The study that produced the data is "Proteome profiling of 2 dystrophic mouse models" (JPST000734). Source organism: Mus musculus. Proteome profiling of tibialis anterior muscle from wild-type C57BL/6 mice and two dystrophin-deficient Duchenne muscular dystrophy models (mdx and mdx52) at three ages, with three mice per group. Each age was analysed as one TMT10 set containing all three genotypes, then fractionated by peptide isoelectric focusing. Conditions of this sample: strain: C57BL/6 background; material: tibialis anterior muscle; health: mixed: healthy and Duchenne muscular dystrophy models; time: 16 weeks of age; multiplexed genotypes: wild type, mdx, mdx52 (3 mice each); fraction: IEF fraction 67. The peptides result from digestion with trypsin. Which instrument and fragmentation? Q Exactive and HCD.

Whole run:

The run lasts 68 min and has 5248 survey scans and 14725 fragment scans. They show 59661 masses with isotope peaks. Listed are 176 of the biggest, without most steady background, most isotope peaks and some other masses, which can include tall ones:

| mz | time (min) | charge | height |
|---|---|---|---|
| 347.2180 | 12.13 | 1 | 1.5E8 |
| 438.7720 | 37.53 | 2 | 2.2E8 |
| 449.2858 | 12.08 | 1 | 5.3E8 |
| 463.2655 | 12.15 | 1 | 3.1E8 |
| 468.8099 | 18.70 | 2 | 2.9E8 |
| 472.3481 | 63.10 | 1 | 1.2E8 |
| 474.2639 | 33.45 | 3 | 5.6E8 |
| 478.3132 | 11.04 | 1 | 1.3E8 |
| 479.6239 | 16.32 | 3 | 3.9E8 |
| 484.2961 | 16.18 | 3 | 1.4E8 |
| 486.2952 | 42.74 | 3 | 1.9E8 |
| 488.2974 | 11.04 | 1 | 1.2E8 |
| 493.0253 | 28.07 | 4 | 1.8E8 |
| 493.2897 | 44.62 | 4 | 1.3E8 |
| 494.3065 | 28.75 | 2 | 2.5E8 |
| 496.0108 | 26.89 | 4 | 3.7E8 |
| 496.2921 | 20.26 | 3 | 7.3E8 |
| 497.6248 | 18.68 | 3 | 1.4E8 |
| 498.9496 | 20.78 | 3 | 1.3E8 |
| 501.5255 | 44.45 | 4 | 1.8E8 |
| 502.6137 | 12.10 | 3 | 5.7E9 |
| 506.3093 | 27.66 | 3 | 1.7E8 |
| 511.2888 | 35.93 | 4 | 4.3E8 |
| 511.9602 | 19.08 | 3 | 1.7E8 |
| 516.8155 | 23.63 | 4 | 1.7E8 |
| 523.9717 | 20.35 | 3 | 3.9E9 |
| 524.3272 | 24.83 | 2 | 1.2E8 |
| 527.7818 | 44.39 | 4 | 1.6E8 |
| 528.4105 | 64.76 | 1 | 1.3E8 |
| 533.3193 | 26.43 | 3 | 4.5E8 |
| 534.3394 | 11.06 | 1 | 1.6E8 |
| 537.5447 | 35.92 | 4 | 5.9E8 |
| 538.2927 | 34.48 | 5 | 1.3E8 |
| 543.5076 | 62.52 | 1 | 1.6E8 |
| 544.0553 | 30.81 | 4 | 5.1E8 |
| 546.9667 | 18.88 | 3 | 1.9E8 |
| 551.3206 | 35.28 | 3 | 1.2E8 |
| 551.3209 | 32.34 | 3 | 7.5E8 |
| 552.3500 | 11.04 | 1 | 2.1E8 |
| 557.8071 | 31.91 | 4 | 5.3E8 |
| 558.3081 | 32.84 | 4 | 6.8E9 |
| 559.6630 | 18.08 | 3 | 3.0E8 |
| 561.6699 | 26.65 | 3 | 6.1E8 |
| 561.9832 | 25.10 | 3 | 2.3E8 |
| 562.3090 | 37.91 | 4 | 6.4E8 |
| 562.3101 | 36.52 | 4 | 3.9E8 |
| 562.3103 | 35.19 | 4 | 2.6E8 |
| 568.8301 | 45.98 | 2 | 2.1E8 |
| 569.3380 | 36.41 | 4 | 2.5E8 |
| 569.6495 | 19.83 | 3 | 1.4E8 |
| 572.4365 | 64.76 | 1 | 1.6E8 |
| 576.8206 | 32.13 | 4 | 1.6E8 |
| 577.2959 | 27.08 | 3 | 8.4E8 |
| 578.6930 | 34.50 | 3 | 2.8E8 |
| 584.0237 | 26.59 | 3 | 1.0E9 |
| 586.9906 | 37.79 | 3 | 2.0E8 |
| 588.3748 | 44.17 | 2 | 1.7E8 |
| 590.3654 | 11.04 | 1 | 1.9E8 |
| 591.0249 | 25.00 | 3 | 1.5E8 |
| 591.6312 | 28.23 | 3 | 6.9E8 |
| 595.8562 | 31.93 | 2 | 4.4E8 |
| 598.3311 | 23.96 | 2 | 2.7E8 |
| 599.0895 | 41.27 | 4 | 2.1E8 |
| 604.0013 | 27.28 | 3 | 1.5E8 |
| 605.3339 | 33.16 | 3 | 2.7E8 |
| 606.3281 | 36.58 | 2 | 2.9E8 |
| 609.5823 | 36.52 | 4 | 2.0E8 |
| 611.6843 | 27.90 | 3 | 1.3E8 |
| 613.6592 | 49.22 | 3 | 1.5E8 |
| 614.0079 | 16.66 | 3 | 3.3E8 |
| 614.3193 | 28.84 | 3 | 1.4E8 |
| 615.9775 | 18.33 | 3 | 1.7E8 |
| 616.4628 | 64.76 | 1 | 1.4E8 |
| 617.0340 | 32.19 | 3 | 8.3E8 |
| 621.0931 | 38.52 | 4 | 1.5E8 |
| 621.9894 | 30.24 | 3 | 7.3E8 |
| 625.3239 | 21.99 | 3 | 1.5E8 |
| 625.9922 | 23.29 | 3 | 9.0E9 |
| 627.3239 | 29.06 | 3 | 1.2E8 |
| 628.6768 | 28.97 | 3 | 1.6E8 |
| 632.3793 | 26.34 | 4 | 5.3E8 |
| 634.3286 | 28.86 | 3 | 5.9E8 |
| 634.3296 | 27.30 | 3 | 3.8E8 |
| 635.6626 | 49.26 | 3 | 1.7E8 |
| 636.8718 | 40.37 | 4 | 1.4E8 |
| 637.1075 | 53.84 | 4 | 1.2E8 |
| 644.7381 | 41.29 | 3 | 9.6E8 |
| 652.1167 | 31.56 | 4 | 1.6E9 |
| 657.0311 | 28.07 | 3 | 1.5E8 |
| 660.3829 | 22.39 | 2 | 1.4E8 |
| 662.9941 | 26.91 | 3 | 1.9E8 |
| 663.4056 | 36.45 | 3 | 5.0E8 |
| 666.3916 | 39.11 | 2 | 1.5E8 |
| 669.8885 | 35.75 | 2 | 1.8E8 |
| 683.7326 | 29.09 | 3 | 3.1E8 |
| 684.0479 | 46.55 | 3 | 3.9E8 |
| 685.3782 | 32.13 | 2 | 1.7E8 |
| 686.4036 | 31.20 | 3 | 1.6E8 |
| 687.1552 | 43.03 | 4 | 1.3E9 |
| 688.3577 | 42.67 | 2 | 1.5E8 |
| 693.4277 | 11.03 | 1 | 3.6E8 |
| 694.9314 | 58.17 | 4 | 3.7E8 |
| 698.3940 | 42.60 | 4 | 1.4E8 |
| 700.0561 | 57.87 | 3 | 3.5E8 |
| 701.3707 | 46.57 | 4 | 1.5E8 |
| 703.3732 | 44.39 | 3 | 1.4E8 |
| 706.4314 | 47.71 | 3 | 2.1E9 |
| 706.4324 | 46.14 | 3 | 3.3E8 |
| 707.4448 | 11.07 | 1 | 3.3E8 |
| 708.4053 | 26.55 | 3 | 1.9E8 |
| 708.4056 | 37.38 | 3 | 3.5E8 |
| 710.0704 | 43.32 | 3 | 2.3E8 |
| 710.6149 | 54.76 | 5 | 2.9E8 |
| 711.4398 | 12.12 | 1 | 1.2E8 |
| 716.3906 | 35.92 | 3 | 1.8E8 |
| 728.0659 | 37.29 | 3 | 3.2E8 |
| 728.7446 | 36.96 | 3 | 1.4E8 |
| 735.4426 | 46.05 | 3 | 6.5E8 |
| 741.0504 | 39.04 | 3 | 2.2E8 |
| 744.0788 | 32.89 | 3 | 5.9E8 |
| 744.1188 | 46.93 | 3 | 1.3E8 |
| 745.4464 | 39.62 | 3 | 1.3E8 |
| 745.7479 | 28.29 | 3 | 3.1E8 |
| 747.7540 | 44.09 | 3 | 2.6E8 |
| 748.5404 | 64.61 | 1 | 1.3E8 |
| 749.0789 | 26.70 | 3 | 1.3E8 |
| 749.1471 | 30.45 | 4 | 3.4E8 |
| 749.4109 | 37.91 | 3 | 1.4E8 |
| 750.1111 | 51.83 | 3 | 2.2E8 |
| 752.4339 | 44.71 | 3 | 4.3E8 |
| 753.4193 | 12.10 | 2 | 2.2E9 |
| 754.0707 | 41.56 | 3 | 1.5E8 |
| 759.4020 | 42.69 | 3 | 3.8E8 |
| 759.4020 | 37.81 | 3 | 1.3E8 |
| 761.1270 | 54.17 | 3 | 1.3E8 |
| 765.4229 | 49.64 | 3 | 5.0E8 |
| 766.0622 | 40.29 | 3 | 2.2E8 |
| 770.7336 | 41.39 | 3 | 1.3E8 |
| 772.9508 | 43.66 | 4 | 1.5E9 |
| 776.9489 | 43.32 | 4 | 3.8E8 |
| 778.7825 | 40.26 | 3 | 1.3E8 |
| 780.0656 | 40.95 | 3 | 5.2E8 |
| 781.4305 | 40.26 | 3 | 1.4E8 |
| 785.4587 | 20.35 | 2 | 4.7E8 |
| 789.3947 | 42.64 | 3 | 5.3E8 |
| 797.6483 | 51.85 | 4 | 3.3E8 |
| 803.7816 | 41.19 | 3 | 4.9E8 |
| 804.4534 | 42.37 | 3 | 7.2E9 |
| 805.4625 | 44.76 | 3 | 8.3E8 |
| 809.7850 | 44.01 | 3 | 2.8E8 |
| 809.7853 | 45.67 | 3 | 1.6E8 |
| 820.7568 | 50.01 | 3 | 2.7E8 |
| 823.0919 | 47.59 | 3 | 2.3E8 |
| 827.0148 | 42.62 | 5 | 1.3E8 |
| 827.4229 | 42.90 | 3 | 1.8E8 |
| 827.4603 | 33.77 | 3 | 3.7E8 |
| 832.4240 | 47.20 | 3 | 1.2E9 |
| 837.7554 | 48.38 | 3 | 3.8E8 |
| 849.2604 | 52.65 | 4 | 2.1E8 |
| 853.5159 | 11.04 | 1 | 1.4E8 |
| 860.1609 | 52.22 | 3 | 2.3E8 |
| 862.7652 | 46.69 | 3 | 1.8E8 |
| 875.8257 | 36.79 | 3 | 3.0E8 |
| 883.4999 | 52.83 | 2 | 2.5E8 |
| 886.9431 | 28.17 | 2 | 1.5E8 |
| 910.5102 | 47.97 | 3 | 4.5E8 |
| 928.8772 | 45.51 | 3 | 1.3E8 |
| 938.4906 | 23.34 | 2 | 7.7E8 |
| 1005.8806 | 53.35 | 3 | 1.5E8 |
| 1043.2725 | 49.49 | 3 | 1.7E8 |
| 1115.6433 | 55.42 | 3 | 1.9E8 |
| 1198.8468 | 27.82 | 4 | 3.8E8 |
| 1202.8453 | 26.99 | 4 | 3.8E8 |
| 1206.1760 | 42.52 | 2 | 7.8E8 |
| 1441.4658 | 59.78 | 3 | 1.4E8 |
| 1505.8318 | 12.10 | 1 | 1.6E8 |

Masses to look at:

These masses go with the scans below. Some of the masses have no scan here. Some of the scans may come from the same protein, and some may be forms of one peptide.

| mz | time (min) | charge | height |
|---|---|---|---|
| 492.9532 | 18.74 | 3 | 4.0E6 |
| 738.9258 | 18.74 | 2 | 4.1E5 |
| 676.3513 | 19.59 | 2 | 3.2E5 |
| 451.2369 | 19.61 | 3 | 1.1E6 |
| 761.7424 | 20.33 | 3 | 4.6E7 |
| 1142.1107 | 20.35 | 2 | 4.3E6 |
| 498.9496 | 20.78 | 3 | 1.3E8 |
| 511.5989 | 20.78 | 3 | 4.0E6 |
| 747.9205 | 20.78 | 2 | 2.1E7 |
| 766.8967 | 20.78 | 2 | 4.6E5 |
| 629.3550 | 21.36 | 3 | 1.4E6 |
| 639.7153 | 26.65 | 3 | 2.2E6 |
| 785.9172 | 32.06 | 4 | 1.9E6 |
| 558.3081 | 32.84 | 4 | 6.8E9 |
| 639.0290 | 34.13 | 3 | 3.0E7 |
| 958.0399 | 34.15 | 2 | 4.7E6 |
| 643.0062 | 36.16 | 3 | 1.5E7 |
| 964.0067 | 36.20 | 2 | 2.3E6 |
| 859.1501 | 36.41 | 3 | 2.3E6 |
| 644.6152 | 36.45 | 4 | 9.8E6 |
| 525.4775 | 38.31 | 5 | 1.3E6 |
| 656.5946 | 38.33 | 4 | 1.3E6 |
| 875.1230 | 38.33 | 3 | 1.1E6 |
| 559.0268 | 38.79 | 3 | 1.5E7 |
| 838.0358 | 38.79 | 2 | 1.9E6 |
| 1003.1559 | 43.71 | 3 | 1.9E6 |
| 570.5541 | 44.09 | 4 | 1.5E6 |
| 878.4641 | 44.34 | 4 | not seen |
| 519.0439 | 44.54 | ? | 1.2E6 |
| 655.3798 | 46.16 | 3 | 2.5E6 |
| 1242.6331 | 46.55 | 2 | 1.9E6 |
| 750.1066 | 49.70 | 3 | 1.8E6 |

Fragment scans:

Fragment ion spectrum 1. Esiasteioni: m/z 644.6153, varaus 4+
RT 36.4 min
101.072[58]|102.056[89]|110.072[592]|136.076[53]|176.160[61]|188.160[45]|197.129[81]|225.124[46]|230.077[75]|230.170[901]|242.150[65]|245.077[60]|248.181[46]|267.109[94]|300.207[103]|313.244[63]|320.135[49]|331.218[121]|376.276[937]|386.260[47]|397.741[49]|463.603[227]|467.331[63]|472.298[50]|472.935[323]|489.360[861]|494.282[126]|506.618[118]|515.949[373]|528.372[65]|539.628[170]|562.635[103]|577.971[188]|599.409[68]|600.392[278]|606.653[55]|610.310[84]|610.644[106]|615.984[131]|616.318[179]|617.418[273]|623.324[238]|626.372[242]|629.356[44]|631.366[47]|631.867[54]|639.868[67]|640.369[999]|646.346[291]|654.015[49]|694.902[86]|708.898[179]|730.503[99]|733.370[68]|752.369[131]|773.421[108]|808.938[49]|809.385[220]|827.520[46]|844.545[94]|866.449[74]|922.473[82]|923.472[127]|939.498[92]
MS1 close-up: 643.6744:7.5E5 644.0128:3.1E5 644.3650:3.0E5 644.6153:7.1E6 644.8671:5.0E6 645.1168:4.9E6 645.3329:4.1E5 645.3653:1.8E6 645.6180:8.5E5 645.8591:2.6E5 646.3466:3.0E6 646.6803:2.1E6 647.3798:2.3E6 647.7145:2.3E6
Ranked matches: {"(tmt)-TYEEGLK(tmt)HEAN(deam)NLQLK(tmt)": 0.95}
Annotated peaks: {"b7++": 640.369, "y1": 376.276, "whole tag": 230.170, "y2": 489.360, "imm H": 110.072, "b9+++": 515.949, "b8+++": 472.935, "y3-NH3": 600.392, "y3": 617.418, "b3": 623.324, "b5": 809.385, "b11+++": 577.971, "b12+++ 13C": 616.318, "b8++": 708.898, "b10+++": 539.628, "b4": 752.369, "b12+++": 615.984, "b12++": 923.472, "b2": 494.282, "b1": 331.218, "b9++": 773.421, "y4": 730.503, "int HE": 267.109, "y5": 844.545, "imm E": 102.056, "b6": 922.473, "int N(deam)N": 230.077, "b11++": 866.449, "y3-H2O": 599.409, "int GLK(tmt)": 528.372, "int LQ": 242.150, "imm Q": 101.072, "b7-H2O++ 13C": 631.867, "imm Y": 136.076, "b10++": 808.938, "b7-H2O++": 631.366, "y5-NH3": 827.520}

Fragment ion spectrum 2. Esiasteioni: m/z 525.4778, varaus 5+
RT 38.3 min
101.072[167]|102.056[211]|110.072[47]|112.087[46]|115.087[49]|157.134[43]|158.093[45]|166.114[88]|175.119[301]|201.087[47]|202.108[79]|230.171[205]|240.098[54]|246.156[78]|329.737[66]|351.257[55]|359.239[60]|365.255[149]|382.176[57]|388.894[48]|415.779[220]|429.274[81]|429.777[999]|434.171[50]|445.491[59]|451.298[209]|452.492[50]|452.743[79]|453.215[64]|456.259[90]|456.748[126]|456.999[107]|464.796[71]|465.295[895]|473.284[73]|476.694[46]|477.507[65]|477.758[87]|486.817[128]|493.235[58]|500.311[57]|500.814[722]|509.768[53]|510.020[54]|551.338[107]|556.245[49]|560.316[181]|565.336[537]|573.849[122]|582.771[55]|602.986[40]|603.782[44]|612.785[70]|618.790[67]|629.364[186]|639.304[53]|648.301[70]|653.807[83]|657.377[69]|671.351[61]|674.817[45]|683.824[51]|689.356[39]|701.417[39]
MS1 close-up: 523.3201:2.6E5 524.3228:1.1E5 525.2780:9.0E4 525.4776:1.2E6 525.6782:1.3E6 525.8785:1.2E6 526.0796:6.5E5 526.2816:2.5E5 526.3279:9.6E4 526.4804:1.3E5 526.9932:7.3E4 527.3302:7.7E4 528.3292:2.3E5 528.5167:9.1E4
Ranked matches: {"(tmt)-AK(tmt)AEAAEQAALAANQESNIAR with a calcium ion in place of two protons (+37.947 Da); the site is not settled": 0.90}
Annotated peaks: {"b4++": 429.777, "b5++": 465.295, "b6++": 500.814, "b7++": 565.336, "y1": 175.119, "imm E": 102.056, "whole tag": 230.171, "b8++": 629.364, "y5": 560.316, "imm Q": 101.072, "b3++": 365.255, "y4-NH3": 456.259, "y2": 246.156, "y4": 473.284, "y12++": 648.301, "y11++": 612.785, "b2++": 329.737, "y3": 359.239, "y12-H2O++": 639.304, "y13++": 683.824, "y10++": 556.245, "int AE": 201.087, "imm R-NH3": 112.087, "y8-NH3++": 476.694, "y1-NH3": 158.093, "y13-H2O++": 674.817, "y11-H2O++": 603.782}

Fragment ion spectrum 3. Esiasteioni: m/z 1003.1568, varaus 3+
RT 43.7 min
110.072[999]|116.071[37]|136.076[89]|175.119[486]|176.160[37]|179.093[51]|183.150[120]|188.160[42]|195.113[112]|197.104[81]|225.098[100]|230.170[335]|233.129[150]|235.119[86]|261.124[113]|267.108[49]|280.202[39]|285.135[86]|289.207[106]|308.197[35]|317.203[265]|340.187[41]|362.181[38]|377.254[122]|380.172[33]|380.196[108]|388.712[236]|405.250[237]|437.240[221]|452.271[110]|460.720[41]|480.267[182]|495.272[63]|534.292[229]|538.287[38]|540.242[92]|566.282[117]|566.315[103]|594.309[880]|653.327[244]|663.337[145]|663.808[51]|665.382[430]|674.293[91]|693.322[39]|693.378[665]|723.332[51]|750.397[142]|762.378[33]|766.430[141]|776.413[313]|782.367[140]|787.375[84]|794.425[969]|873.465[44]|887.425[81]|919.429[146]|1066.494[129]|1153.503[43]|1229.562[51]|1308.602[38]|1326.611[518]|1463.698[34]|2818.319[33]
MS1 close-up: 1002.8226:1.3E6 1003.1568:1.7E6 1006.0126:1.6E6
Ranked matches: {"(tmt)-SYNVTPPPIEESHPYFHEIYSDR isolated at M+1": 0.99}
Annotated peaks: {"imm H": 110.072, "b5": 794.425, "b3": 594.309, "b4": 693.378, "y10": 1326.611, "y1": 175.119, "a4": 665.382, "whole tag": 230.170, "b5-H2O": 776.413, "b1": 317.203, "y5": 653.327, "int PPPI": 405.250, "int PPPIE": 534.292, "int PPIE": 437.240, "b2": 480.267, "int PY-CO": 233.129, "y7": 919.429, "int PPPIEE": 663.337, "a5": 766.430, "y6": 782.367, "y8": 1066.494, "int PPIEE": 566.282, "int PY": 261.124, "int PP": 195.113, "a2": 452.271, "int HEI": 380.196, "a1": 289.207, "a3": 566.315, "int SH": 225.098, "y4": 540.242, "int PYFHE": 674.293, "imm Y": 136.076, "int HP": 235.119, "int FH": 285.135, "int PYFHEI": 787.375, "int SH-CO": 197.104, "y11-H2O++": 723.332, "y9": 1229.562, "y10++": 663.808, "int HE": 267.108, "b6-H2O": 873.465, "int PIE": 340.187, "int PIEESH": 693.322, "y10-H2O": 1308.602, "int HEI-H2O": 362.181, "int PPI": 308.197}

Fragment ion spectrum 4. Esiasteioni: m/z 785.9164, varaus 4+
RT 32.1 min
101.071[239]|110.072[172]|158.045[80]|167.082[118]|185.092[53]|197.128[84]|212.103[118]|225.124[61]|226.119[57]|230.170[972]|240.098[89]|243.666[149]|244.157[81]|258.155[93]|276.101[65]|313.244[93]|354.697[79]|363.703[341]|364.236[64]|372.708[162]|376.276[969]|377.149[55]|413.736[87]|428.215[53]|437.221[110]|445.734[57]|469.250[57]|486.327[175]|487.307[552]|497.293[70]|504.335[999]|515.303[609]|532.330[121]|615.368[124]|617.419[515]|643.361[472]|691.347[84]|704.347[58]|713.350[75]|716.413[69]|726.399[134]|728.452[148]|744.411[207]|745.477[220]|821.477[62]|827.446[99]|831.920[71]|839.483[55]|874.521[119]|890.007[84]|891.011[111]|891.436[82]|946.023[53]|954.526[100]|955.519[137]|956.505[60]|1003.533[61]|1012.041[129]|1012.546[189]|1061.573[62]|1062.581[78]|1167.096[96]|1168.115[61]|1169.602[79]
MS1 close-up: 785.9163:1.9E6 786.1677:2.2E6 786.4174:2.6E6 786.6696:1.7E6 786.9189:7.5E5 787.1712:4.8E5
Ranked matches: {"(tmt)-GK(succ)QTM(ox)QVDEHARPQTTLEQLQK(tmt)": 0.90}
Annotated peaks: {"y2": 504.335, "whole tag": 230.170, "y1": 376.276, "b2": 515.303, "a2": 487.307, "y3": 617.419, "b3": 643.361, "b4-H2O++": 363.703, "imm Q": 101.071, "y4": 745.477, "b4": 744.411, "y15++ 13C": 1012.546, "y2-H2O": 486.327, "imm H": 110.072, "b4++": 372.708, "y4-NH3": 728.452, "b4-H2O": 726.399, "y15++": 1012.041, "a3": 615.368, "y5": 874.521, "b5-H2O++": 437.221, "y14++": 954.526, "b5-CH4SO": 827.446, "b2++": 258.155, "y13++": 890.007, "y2-NH3++": 244.157, "b8-CH4SO": 1169.602, "b2-H2O": 497.293, "a4": 716.413, "int M(ox)Q": 276.101, "y12++": 821.477, "y16++": 1061.573, "y15-NH3++": 1003.533, "int PQ": 226.119, "int QTM(ox)": 377.149, "int PQTT": 428.215, "y14-NH3++": 946.023}

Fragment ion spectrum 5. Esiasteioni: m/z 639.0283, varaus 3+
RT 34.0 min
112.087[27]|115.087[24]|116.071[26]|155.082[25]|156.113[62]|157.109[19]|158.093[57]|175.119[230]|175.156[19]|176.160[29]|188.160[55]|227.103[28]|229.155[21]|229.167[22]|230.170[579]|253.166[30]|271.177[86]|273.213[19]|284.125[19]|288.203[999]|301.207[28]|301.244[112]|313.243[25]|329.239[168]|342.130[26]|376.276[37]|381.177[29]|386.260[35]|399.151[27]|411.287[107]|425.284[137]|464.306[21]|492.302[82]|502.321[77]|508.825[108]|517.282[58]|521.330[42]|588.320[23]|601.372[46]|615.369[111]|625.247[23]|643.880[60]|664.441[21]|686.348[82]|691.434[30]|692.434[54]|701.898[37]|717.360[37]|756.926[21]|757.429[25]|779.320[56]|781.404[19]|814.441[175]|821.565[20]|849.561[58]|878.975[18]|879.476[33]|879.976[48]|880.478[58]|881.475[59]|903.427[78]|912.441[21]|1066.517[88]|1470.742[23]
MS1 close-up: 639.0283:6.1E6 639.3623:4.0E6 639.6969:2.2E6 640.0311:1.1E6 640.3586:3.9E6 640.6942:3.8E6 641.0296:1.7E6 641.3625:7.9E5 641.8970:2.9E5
Ranked matches: {"(tmt)-VYK(tmt)PGPEGPEDLR": 0.99}
Annotated peaks: {"y2": 288.203, "whole tag": 230.170, "y1": 175.119, "b11++": 814.441, "b1": 329.239, "b3++": 425.284, "a1": 301.244, "b7++": 615.369, "y10": 1066.517, "y2-NH3": 271.177, "b2": 492.302, "y6": 686.348, "b5++": 502.321, "b8++": 643.880, "b3": 849.561, "y1-NH3": 158.093, "int YK(tmt)": 521.330, "int PGPE": 381.177, "int PE": 227.103, "imm R-NH3": 112.087, "int GPED": 399.151, "int PED": 342.130, "b10++ 13C": 757.429, "int PG": 155.082, "int PEGPED": 625.247, "b10++": 756.926, "y8": 912.441, "a2": 464.306, "a3": 821.565, "y1-H2O": 157.109, "int GPE": 284.125}

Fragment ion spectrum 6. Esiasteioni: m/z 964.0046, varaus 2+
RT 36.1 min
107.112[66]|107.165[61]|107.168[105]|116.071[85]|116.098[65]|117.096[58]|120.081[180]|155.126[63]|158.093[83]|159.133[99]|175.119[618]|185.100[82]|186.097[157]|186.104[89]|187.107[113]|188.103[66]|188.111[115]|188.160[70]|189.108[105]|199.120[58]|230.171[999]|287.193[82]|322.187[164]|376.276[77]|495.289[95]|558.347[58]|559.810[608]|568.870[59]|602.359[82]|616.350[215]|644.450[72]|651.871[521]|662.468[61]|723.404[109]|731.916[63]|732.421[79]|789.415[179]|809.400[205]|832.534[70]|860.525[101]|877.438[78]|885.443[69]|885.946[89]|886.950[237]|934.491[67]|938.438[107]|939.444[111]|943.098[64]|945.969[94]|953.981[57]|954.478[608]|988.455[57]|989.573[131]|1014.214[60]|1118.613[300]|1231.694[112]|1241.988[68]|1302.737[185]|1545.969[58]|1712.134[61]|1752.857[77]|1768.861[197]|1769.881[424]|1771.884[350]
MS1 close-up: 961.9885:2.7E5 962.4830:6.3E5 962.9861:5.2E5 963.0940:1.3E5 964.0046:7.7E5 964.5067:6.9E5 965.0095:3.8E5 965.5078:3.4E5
Ranked matches: {"(tmt)-GK(tmt)SEEELAE(me)C(cam)FR": 0.90}
Annotated peaks: {"whole tag": 230.171, "y1": 175.119, "b6++": 559.810, "b8++": 651.871, "b6": 1118.613, "b7++": 616.350, "y6": 809.400, "b8": 1302.737, "imm F": 120.081, "y2": 322.187, "b5": 989.573, "b7": 1231.694, "y7 13C": 939.444, "b9++": 723.404, "y7": 938.438, "b4": 860.525, "y1-NH3": 158.093, "b1": 287.193, "b2": 644.450, "a4": 832.534}

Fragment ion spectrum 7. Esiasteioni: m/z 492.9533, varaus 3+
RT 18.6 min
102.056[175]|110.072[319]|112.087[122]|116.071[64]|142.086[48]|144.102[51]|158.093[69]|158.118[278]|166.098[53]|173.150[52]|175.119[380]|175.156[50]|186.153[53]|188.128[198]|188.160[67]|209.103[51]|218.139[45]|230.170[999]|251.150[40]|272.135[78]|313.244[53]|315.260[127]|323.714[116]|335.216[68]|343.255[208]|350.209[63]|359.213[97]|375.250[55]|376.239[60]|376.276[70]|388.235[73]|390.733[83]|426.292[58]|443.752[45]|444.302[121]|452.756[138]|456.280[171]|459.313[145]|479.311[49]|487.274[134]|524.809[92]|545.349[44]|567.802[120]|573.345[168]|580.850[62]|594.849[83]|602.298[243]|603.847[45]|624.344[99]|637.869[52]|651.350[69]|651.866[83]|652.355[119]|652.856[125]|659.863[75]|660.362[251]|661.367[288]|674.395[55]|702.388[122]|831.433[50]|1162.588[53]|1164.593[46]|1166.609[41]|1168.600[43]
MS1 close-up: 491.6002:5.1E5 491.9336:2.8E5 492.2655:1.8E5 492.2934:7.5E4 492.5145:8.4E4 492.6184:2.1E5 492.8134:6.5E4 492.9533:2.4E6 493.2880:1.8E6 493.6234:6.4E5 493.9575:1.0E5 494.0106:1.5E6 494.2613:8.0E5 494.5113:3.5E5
Ranked matches: {"(tmt)-LTEEEK(tmt)NR": 0.99}
Annotated peaks: {"whole tag": 230.170, "y1": 175.119, "b1": 343.255, "imm E": 102.056, "b3": 573.345, "y5++": 452.756, "precursor-NH3+++": 487.274, "a1": 315.260, "b4": 702.388, "imm R-NH3": 112.087, "b2": 444.302, "y7++": 567.802, "y3++": 323.714, "b6++": 594.849, "b7++": 651.866, "y2-NH3": 272.135, "y4++": 388.235, "y1-NH3": 158.093, "b2-H2O": 426.292, "a4": 674.395, "b5": 831.433, "y5-H2O++": 443.752, "a3": 545.349}

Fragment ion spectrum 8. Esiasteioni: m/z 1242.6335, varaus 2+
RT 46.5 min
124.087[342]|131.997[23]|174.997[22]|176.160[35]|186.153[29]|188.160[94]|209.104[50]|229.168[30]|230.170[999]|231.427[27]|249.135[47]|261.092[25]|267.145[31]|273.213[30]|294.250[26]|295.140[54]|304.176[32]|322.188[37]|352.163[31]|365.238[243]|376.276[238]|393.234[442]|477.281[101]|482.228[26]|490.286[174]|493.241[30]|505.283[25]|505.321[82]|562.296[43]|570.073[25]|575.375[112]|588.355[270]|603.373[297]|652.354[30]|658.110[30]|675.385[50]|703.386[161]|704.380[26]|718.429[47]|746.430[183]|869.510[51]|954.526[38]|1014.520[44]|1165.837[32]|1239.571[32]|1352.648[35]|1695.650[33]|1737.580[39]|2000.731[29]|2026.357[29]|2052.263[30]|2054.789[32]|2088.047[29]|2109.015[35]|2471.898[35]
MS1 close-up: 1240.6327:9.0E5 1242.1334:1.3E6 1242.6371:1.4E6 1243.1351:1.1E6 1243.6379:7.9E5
Ranked matches: no confident match

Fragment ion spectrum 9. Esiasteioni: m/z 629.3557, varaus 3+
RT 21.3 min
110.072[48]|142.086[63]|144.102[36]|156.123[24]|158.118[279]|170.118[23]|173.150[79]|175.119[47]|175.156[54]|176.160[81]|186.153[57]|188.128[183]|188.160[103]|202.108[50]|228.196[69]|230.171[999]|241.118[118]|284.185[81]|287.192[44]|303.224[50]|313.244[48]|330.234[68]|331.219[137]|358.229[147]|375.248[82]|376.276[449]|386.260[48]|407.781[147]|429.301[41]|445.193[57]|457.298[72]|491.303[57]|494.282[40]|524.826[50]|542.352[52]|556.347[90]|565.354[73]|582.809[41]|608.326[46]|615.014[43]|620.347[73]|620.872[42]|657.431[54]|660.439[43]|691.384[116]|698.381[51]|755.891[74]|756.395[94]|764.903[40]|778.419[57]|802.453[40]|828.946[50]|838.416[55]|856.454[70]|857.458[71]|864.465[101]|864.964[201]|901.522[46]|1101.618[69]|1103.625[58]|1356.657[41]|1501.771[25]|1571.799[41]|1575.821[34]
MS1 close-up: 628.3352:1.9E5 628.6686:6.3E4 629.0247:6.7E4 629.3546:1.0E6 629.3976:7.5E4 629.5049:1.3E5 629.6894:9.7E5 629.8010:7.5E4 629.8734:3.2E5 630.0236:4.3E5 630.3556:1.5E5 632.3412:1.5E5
Ranked matches: {"(tmt)-TYNTEK(tmt)AEDK(tmt)": 0.99}
Annotated peaks: {"whole tag": 230.171, "y1": 376.276, "b1": 331.219, "y4": 691.384, "b9++ 13C": 756.395, "b9++": 755.891, "y3": 620.347, "y2": 491.303, "y9++": 778.419, "b5": 838.416, "b8++": 698.381, "a1": 303.224, "y5++": 524.826, "b3": 608.326, "b2": 494.282}

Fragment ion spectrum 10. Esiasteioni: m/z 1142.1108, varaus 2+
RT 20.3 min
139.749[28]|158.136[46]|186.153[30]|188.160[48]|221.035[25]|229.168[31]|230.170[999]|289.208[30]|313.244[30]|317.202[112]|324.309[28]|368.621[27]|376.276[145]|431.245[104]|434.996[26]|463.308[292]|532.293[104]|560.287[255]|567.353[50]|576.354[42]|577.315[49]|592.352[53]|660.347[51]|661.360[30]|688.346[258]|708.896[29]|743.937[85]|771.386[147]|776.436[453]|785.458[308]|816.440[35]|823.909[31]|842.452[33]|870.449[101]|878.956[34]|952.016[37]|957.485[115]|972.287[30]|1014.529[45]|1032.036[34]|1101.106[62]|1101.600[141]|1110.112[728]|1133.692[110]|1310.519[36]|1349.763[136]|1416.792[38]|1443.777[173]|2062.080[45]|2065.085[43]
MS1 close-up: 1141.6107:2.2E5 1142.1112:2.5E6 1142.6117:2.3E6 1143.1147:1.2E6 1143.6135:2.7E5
Ranked matches: {"(tmt)-SNEQM(ox)VSEK(tmt)PSESK(tmt)": 0.99}
Annotated peaks: {"whole tag": 230.170, "precursor-CH4SO++": 1110.112, "y5": 776.436, "y2": 463.308, "b4": 688.346, "b3": 560.287, "b9-CH4SO": 1443.777, "b5-CH4SO": 771.386, "y1": 376.276, "y8": 1349.763, "b7-CH4SO": 957.485, "b1": 317.202, "y6": 1133.692, "b2": 431.245, "a3": 532.293, "b6-CH4SO": 870.449, "y3": 592.352, "a4": 660.347, "a1": 289.208}

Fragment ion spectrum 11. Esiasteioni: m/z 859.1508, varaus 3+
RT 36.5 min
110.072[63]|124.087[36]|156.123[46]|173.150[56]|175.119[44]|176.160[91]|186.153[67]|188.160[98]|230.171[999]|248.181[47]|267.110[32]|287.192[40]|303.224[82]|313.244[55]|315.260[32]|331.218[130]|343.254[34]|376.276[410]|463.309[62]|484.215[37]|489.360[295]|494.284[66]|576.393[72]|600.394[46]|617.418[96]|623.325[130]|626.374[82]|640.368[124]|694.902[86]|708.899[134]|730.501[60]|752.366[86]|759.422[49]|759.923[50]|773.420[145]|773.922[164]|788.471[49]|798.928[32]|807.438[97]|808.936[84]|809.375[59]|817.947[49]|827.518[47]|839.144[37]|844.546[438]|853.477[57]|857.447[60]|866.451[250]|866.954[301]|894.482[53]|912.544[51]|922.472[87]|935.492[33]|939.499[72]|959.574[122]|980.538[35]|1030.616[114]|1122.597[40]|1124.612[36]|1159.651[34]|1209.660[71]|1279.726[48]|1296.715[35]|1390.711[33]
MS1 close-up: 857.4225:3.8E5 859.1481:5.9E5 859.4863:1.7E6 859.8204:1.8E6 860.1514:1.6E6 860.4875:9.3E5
Same neutral mass as scan 1, at another charge and at about the same time. Recurring here: that scan's b9++, b10++, b11++, y1, y2, y3, y4 and y5.
Ranked matches: {"(tmt)-TYEEGLK(tmt)HEAN(deam)NLQLK(tmt)": 0.99}
Annotated peaks: {"whole tag": 230.171, "y5": 844.546, "y1": 376.276, "b11++ 13C": 866.954, "y2": 489.360, "b11++": 866.451, "b9++ 13C": 773.922, "b9++": 773.420, "b8++": 708.899, "b3": 623.325, "b1": 331.218, "b7++": 640.368, "y6": 959.574, "y7": 1030.616, "y3": 617.418, "b6": 922.472, "b4": 752.366, "b10++": 808.936, "a1": 303.224, "b2": 494.284, "imm H": 110.072, "y4": 730.501, "b11-H2O++": 857.447, "precursor-NH3+++": 853.477, "a6": 894.482, "y12++": 912.544, "b7": 1279.726, "y5-NH3": 827.518, "y3-NH3": 600.394, "y9": 1296.715, "y8": 1159.651, "int HE": 267.110}

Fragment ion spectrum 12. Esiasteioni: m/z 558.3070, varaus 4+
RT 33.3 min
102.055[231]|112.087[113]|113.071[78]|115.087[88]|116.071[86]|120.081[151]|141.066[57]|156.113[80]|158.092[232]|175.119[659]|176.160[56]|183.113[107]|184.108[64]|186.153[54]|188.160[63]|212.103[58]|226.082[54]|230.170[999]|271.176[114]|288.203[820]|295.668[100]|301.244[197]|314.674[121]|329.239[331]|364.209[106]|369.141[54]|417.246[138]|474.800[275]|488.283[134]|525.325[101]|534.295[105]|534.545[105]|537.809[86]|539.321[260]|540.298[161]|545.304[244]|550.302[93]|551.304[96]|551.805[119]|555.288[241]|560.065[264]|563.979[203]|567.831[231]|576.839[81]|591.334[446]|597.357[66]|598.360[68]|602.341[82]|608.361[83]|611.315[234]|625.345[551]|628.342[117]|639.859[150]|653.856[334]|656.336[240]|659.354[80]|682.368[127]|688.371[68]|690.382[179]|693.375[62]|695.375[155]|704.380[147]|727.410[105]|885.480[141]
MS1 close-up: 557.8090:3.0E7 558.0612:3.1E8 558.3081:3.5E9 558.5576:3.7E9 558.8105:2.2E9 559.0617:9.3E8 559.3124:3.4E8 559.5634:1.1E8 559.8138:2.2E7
Ranked matches: {"(tmt)-VFDK(tmt)ESNGTVM(ox)GAELR isolated at M+3": 0.90}
Annotated peaks: {"whole tag": 230.170, "y2": 288.203, "y1": 175.119, "b3": 591.334, "b1": 329.239, "b4++": 474.800, "b5++": 539.321, "y5": 545.304, "y1-NH3": 158.092, "imm E": 102.055, "a1": 301.244, "imm F": 120.081, "b7++": 639.859, "y9-CH4SO": 885.480, "y3": 417.246, "y4": 488.283, "y6-CH4SO": 628.342, "y2-NH3": 271.176, "imm R-NH3": 112.087, "y7-CH4SO": 727.410}

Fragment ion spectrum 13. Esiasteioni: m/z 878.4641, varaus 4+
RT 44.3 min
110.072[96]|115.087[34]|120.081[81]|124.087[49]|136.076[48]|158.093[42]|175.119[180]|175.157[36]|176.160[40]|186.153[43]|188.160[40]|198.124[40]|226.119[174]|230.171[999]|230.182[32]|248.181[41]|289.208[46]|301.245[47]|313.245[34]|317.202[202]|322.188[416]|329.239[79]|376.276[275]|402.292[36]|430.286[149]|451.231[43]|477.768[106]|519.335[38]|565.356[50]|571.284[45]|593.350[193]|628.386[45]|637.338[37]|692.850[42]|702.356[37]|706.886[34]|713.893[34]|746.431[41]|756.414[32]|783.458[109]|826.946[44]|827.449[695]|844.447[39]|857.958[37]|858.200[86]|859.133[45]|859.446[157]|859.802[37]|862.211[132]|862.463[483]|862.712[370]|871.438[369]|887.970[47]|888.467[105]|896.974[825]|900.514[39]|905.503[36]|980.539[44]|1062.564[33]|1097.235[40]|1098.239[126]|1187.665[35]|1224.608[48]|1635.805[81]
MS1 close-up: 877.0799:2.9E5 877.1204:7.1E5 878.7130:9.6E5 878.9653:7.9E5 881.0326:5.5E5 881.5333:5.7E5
Ranked matches: {"(tmt)-SLYYDM(ox)NK(tmt)LDPQTNSSQIK(tmt)EEFR isolated at M+1": 0.90}
Annotated peaks: {"whole tag": 230.171, "y13++": 896.974, "precursor-CH4SO++++ 13C": 862.463, "y2": 322.188, "precursor-CH4SO++++ 13C2": 862.712, "b5": 871.438, "b1": 317.202, "b3": 593.350, "y1": 175.119, "y3++": 226.119, "b10++": 859.446, "b2": 430.286, "precursor-CH4SO++++": 862.211, "y13-NH3++": 888.467, "imm F": 120.081, "a3": 565.356, "imm Y": 136.076, "y13-H2O++": 887.970, "a1": 289.208, "y3": 451.231, "y1-NH3": 158.093, "a2": 402.292, "b4": 756.414}

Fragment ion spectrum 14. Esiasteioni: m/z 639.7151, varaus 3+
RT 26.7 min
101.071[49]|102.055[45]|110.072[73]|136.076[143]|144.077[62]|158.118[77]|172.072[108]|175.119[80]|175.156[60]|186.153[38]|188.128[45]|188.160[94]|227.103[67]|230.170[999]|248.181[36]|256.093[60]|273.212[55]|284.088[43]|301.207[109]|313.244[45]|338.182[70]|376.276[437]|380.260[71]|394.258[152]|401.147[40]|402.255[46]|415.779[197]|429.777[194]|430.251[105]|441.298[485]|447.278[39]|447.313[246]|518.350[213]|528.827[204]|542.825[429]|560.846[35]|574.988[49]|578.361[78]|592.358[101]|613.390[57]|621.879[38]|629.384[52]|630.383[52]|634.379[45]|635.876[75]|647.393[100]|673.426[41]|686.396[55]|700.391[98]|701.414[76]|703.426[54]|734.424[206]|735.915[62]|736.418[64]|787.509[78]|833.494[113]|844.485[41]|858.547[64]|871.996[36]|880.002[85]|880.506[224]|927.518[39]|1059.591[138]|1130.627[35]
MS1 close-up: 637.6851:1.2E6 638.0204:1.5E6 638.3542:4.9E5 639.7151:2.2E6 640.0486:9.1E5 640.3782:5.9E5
Ranked matches: {"(tmt)-AEK(tmt)APEVSEAAK(tmt)": 0.99}
Annotated peaks: {"whole tag": 230.170, "y1": 376.276, "b6++": 542.825, "y2": 447.313, "y3": 518.350, "y5": 734.424, "b4++": 429.777, "b3++": 394.258, "y8": 1059.591, "y6": 833.494, "b1": 301.207, "b2": 430.251, "b7++": 592.358, "y4": 647.393, "b9++": 700.391, "b3": 787.509, "b8++": 635.876, "int PE": 227.103, "b4": 858.547, "b10++ 13C": 736.418, "b10++": 735.915, "a1": 273.212, "y4-H2O": 629.384, "a2": 402.255, "imm E": 102.055, "y9": 1130.627}

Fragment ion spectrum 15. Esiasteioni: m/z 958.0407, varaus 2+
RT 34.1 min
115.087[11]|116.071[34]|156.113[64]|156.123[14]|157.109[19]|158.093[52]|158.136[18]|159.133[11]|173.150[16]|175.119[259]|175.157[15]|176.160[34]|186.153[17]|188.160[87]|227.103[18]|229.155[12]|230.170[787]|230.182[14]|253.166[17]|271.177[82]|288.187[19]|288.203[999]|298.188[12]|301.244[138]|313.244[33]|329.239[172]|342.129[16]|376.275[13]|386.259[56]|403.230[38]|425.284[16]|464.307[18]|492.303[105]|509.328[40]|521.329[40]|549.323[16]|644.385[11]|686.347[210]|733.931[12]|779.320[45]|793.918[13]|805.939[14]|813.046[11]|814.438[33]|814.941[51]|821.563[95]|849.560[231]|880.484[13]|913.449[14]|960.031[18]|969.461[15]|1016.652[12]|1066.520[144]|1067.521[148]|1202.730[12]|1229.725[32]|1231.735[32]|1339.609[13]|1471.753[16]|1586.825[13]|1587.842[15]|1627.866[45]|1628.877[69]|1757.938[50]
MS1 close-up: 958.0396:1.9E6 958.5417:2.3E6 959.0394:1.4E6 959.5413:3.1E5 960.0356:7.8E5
Same neutral mass as scan 5, in a different charge state and at about the same time. Shared peaks include scan 5's b1, b2, b3, b11++, y1, y2, y6 and y10.
Ranked matches: {"(tmt)-VYK(tmt)PGPEGPEDLR": 0.99}
Annotated peaks: {"y2": 288.203, "whole tag": 230.170, "y1": 175.119, "b3": 849.560, "y6": 686.347, "b1": 329.239, "y10 13C": 1067.521, "y10": 1066.520, "a1": 301.244, "b2": 492.303, "a3": 821.563, "y2-NH3": 271.177, "b11 13C": 1628.877, "y1-NH3": 158.093, "b11++ 13C": 814.941, "b11": 1627.866, "int YK(tmt)": 521.329, "y3": 403.230, "b11++": 814.438, "b7": 1229.725, "y1-H2O": 157.109, "a2": 464.307, "int PE": 227.103, "int PED": 342.129, "y12 13C": 1587.842, "y9": 969.461, "y12++": 793.918, "y12": 1586.825}

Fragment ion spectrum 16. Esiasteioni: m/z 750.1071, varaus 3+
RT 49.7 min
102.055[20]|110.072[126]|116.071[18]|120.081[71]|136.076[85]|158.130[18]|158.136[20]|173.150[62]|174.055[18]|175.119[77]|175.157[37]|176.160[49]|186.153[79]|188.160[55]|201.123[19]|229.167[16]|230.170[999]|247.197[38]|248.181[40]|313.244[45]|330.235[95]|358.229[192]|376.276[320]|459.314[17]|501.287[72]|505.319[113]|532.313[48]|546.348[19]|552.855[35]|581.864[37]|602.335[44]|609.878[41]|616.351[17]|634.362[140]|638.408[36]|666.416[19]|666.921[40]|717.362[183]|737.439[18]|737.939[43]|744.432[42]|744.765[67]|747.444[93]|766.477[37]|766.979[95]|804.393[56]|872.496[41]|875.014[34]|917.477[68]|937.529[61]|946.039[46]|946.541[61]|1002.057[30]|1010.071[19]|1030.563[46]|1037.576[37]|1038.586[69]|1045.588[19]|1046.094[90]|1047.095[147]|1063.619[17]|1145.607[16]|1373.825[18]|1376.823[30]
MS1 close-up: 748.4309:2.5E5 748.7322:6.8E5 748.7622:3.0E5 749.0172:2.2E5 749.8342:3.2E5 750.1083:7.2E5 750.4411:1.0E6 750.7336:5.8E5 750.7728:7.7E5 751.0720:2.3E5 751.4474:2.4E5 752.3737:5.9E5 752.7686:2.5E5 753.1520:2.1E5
Ranked matches: {"(tmt)-QE(me)TDSLLNK(tmt)IEEK(tmt)": 0.90}
Annotated peaks: {"whole tag": 230.170, "y1": 376.276, "b1": 358.229, "b4": 717.362, "y3": 634.362, "y2": 505.319, "a1": 330.235, "y4": 747.444, "b2": 501.287, "b6": 917.477, "precursor-NH3+++ 13C": 744.765, "y12++ 13C": 946.541, "y12-NH3++": 937.529, "b5": 804.393, "y12++": 946.039, "b7": 1030.563, "b3": 602.335, "precursor-NH3+++": 744.432, "b11++": 872.496, "y6++": 609.878, "y9++": 766.477, "y5++": 552.855, "imm E": 102.055, "y7++": 666.416, "y3-H2O": 616.351}

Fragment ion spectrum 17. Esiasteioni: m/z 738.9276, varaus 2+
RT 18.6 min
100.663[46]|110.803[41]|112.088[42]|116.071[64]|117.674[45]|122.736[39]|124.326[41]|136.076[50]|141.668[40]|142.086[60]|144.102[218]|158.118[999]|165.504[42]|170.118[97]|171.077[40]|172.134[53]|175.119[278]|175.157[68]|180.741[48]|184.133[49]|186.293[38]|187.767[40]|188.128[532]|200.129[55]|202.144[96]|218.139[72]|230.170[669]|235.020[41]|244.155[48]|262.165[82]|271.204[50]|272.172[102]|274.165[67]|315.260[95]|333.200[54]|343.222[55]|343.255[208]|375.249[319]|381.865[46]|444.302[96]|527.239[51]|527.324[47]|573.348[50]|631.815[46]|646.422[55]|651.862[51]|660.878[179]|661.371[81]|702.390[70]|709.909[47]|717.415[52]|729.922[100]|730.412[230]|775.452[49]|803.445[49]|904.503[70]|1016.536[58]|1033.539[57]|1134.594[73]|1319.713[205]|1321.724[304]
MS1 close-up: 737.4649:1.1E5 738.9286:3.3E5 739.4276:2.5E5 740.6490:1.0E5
The same neutral mass as scan 7, in a different charge state and at about the same time. Shared peaks include scan 7's b1, b2, b3, b4, b7++ and y1.
Ranked matches: {"(tmt)-LTEEEK(tmt)NR": 0.99}
Annotated peaks: {"whole tag": 230.170, "y1": 175.119, "precursor-NH3++": 730.412, "b1": 343.255, "precursor-H2O++": 729.922, "b2": 444.302, "a1": 315.260, "y7": 1134.594, "b4": 702.390, "y5": 904.503, "y6-NH3": 1016.536, "y6": 1033.539, "y3": 646.422, "b7++": 651.862, "b3": 573.348, "y4": 775.452, "imm R-NH3": 112.088}

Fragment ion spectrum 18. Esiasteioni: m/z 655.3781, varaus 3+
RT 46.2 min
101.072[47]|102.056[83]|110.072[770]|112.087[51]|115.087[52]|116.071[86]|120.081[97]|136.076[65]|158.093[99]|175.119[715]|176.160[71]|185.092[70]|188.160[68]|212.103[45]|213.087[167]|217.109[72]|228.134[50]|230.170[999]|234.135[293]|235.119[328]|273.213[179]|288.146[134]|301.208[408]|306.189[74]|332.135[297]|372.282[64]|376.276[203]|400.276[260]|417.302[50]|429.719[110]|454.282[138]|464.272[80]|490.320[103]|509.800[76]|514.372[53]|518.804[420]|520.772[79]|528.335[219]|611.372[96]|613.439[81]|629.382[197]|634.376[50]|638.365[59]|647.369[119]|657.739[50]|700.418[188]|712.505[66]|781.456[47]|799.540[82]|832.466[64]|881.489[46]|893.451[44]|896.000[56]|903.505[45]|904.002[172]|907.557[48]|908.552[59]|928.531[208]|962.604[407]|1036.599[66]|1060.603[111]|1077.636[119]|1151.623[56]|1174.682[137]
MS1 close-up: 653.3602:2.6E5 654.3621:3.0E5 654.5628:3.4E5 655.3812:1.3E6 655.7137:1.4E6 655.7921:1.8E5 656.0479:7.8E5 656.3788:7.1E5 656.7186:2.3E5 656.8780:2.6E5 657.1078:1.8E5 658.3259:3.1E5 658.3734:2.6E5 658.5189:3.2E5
Ranked matches: {"(tmt)-AVQTALDEFK(tmt)VER": 0.99}
Annotated peaks: {"whole tag": 230.170, "y1": 175.119, "y6++": 518.804, "b1": 301.208, "b2": 400.276, "b3": 528.335, "b7": 928.531, "b4": 629.382, "b5": 700.418, "a1": 273.213, "y5++": 454.282, "y1-NH3": 158.093, "imm F": 120.081, "b4-H2O": 611.372, "imm E": 102.056, "y6-H2O++": 509.800, "y6": 1036.599, "a2": 372.282, "y12++": 832.466, "y7": 1151.623, "imm R-NH3": 112.087, "int EFK(tmt)": 634.376, "y5": 907.557, "b10++": 781.456, "imm Q": 101.072}

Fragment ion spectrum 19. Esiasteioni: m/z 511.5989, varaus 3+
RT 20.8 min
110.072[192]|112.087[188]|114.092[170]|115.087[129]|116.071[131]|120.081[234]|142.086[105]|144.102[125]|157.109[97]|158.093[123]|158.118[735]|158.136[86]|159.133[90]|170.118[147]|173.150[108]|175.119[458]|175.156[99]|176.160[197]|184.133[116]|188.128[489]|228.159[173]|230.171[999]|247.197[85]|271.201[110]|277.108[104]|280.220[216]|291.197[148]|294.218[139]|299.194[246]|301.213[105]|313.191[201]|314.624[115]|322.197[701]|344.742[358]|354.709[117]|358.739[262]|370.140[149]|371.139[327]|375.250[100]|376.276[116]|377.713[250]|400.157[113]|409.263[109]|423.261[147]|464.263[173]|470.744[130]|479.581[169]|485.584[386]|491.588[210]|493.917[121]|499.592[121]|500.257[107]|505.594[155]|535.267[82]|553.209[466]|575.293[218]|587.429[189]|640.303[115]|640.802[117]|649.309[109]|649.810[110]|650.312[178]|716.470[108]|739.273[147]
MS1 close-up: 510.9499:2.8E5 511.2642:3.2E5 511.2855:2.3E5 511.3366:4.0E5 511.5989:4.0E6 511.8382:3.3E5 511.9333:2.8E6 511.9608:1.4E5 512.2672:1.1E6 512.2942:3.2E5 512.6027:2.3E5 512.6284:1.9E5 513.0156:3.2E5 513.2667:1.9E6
Ranked matches: {"(tmt)-K(tmt)EEGEAFAR, carrying a calcium ion in place of two protons (+37.947 Da) at an undetermined site": 0.90}
Annotated peaks: {"whole tag": 230.171, "y1": 175.119, "b2++": 358.739, "imm F": 120.081, "y5-H2O": 575.293, "b1": 587.429, "imm R-NH3": 112.087, "y4": 464.263, "precursor-H2O+++": 505.594, "b1++": 294.218, "b4++": 470.744, "y1-NH3": 158.093, "y7-H2O++": 400.157, "b2": 716.470, "y1-H2O": 157.109, "b5++": 535.267}

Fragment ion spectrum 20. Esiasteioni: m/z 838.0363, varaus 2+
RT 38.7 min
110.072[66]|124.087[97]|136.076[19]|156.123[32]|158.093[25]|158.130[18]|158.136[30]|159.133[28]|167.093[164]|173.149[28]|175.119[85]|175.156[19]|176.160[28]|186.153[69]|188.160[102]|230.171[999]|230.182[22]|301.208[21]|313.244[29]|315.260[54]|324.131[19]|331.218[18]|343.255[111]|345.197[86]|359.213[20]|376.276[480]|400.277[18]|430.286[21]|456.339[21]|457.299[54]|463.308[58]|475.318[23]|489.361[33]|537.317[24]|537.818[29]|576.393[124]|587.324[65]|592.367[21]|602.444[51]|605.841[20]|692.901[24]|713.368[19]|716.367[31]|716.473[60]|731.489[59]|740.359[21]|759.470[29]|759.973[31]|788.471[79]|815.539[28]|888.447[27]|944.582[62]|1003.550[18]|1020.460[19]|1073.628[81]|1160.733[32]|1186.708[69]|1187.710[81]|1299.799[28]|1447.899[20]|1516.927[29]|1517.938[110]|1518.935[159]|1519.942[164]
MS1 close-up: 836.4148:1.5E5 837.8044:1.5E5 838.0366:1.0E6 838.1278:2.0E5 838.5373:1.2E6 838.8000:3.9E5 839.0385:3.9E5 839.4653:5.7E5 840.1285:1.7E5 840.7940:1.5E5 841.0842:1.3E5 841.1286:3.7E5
Ranked matches: {"(tmt)-EK(tmt)VEELIK(tmt)": 0.99}
Annotated peaks: {"whole tag": 230.171, "y1": 376.276, "b5": 1073.628, "b6 13C": 1187.710, "b6": 1186.708, "b4": 944.582, "b2": 716.473, "y4": 731.489, "y3": 602.444, "y2": 489.361, "b5++ 13C": 537.818, "b7": 1299.799, "b3": 815.539, "b5++": 537.317, "b1": 359.213, "a1": 331.218}

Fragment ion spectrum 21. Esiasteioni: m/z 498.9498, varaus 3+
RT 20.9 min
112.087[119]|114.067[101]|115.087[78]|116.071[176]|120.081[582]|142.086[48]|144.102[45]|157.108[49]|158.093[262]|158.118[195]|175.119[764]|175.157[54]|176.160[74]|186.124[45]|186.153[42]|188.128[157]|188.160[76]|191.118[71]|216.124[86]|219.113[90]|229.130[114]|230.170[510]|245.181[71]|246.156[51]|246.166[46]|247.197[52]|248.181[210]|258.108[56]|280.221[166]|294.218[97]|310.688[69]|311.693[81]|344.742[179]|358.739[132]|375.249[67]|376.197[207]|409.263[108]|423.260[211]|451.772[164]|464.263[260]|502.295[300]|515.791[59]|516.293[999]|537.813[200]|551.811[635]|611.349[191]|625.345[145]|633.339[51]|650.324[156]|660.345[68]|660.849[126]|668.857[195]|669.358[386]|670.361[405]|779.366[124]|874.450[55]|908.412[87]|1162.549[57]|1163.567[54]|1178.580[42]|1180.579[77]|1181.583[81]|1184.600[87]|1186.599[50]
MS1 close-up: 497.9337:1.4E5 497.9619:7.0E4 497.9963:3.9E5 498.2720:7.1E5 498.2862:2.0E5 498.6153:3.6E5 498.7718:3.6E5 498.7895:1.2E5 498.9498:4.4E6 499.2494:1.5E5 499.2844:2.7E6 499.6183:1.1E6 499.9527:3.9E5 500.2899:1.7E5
Against scan 19, this peptide measures about 37.95 Da lighter. The peaks in common include that scan's b1++, b2++, y1 and y4. Moved by the same mass, divided by the ion's charge: scan 19's b4++ to 451.772, b5++ to 516.293.
Ranked matches: {"(tmt)-K(tmt)EEGEAFAR": 0.99}
Annotated peaks: {"b5++": 516.293, "y1": 175.119, "b6++": 551.811, "imm F": 120.081, "whole tag": 230.170, "y1-NH3": 158.093, "y4": 464.263, "b3++": 423.260, "y3-NH3": 376.197, "b4++": 451.772, "y6": 650.324, "b7++": 625.345, "b2++": 358.739, "y7": 779.366, "imm R-NH3": 112.087, "y2-NH3": 229.130, "b1++": 294.218, "int AF": 219.113, "y8": 908.412, "int AF-CO": 191.118, "int GEA": 258.108, "y2": 246.156, "y1-H2O": 157.108}

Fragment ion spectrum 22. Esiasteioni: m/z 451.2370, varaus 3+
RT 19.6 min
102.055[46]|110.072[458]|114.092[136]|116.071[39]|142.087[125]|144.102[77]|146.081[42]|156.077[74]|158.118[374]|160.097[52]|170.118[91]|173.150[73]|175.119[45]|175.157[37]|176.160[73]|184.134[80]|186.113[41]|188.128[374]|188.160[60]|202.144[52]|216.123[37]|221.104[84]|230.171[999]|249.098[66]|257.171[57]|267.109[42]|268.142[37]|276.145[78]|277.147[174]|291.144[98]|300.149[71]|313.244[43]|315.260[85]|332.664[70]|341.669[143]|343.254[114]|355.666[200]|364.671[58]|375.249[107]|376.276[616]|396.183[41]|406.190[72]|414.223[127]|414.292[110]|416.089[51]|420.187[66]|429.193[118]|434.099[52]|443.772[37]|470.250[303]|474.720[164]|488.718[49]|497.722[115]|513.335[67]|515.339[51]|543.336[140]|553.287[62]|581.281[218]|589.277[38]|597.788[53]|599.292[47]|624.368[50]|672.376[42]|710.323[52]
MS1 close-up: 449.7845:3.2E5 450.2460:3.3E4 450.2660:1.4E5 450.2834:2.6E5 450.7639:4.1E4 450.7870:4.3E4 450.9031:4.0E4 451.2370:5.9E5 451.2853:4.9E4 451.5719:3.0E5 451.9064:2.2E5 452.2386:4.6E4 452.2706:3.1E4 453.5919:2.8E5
Ranked matches: {"(tmt)-LAEEEHK(tmt) with a calcium ion in place of two protons (+37.947 Da) (unlocalised)": 0.90}
Annotated peaks: {"whole tag": 230.171, "y1": 376.276, "imm H": 110.072, "b3": 581.281, "b1": 343.254, "b2": 414.292, "a1": 315.260, "y2": 513.335, "a3": 553.287, "y2++": 257.171, "b4": 710.323, "y3-H2O": 624.368, "b6++": 488.718, "imm E": 102.055}

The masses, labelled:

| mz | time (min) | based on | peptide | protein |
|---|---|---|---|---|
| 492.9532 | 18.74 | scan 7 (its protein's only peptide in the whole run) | (tmt)-LTEEEK(tmt)NR | CSN1S2 of Bos taurus, a contaminant (rests on one peptide) |
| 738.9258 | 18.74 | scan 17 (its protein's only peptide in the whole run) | (tmt)-LTEEEK(tmt)NR | CSN1S2 of Bos taurus, a contaminant (rests on one peptide) |
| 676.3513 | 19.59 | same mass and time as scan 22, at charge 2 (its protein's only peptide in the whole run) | (tmt)-LAEEEHK(tmt) with a calcium ion in place of two protons (+37.947 Da); the site is not settled | Fkbp4 (rests on one peptide) |
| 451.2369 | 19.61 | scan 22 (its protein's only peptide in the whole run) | (tmt)-LAEEEHK(tmt) with a calcium ion in place of two protons (+37.947 Da); the site is not settled | Fkbp4 (rests on one peptide) |
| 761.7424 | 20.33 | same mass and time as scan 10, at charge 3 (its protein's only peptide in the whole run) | (tmt)-SNEQM(ox)VSEK(tmt)PSESK(tmt) | Cast (rests on one peptide) |
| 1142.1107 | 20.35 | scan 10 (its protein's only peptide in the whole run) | (tmt)-SNEQM(ox)VSEK(tmt)PSESK(tmt) | Cast (rests on one peptide) |
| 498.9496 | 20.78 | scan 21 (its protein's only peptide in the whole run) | (tmt)-K(tmt)EEGEAFAR | Rab2a (rests on one peptide) |
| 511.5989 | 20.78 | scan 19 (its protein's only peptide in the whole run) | (tmt)-K(tmt)EEGEAFAR and a calcium ion in place of two protons (+37.947 Da), position not fixed by the fragments | Rab2a (rests on one peptide) |
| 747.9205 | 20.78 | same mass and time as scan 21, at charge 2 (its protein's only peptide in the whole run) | (tmt)-K(tmt)EEGEAFAR | Rab2a (rests on one peptide) |
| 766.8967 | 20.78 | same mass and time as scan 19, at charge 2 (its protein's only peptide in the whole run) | (tmt)-K(tmt)EEGEAFAR plus a calcium ion in place of two protons (+37.947 Da), site not determined | Rab2a (rests on one peptide) |
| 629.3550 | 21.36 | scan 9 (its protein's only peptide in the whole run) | (tmt)-TYNTEK(tmt)AEDK(tmt) | Tm9sf2 (rests on one peptide) |
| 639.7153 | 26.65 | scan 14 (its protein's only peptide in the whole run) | (tmt)-AEK(tmt)APEVSEAAK(tmt) | Maged2 (rests on one peptide) |
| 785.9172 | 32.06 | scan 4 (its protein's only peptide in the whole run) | (tmt)-GK(succ)QTM(ox)QVDEHARPQTTLEQLQK(tmt) | Acaa2 (rests on one peptide) |
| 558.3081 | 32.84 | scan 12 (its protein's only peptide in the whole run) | (tmt)-VFDK(tmt)ESNGTVM(ox)GAELR isolated at M+3 | Myl4 (rests on one peptide) |
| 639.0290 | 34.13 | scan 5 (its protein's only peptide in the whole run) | (tmt)-VYK(tmt)PGPEGPEDLR | Igfn1 (rests on one peptide) |
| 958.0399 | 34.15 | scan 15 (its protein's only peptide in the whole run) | (tmt)-VYK(tmt)PGPEGPEDLR | Igfn1 (rests on one peptide) |
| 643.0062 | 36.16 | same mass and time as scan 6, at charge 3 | (tmt)-GK(tmt)SEEELAE(me)C(cam)FR | Tnnc2 |
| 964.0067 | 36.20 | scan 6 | (tmt)-GK(tmt)SEEELAE(me)C(cam)FR | Tnnc2 |
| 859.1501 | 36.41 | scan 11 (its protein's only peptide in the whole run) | (tmt)-TYEEGLK(tmt)HEAN(deam)NLQLK(tmt) | Stip1 (rests on one peptide) |
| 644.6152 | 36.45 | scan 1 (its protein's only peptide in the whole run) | (tmt)-TYEEGLK(tmt)HEAN(deam)NLQLK(tmt) | Stip1 (rests on one peptide) |
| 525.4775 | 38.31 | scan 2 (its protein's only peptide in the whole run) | (tmt)-AK(tmt)AEAAEQAALAANQESNIAR with a calcium ion in place of two protons (+37.947 Da) (unlocalised) | Jph2 (rests on one peptide) |
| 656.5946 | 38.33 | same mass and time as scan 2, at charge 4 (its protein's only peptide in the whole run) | (tmt)-AK(tmt)AEAAEQAALAANQESNIAR plus a calcium ion in place of two protons (+37.947 Da), site not determined | Jph2 (rests on one peptide) |
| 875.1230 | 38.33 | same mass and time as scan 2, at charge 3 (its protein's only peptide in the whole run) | (tmt)-AK(tmt)AEAAEQAALAANQESNIAR, carrying a calcium ion in place of two protons (+37.947 Da) at an undetermined site | Jph2 (rests on one peptide) |
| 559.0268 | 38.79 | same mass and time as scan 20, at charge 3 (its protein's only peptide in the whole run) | (tmt)-EK(tmt)VEELIK(tmt) | Top2b (rests on one peptide) |
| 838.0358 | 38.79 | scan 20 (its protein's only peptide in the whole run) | (tmt)-EK(tmt)VEELIK(tmt) | Top2b (rests on one peptide) |
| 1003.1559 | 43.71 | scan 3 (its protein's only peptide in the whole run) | (tmt)-SYNVTPPPIEESHPYFHEIYSDR isolated at M+1 | Bpgm (rests on one peptide) |
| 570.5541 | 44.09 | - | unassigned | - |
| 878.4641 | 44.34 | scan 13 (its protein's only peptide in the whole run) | (tmt)-SLYYDM(ox)NK(tmt)LDPQTNSSQIK(tmt)EEFR isolated at M+1 | Ptprm (rests on one peptide) |
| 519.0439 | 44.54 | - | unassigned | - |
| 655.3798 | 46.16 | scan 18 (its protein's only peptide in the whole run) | (tmt)-AVQTALDEFK(tmt)VER | Rb1cc1 (rests on one peptide) |
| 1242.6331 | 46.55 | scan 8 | unassigned | - |
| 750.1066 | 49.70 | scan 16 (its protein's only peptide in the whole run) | (tmt)-QE(me)TDSLLNK(tmt)IEEK(tmt) | Sms (rests on one peptide) |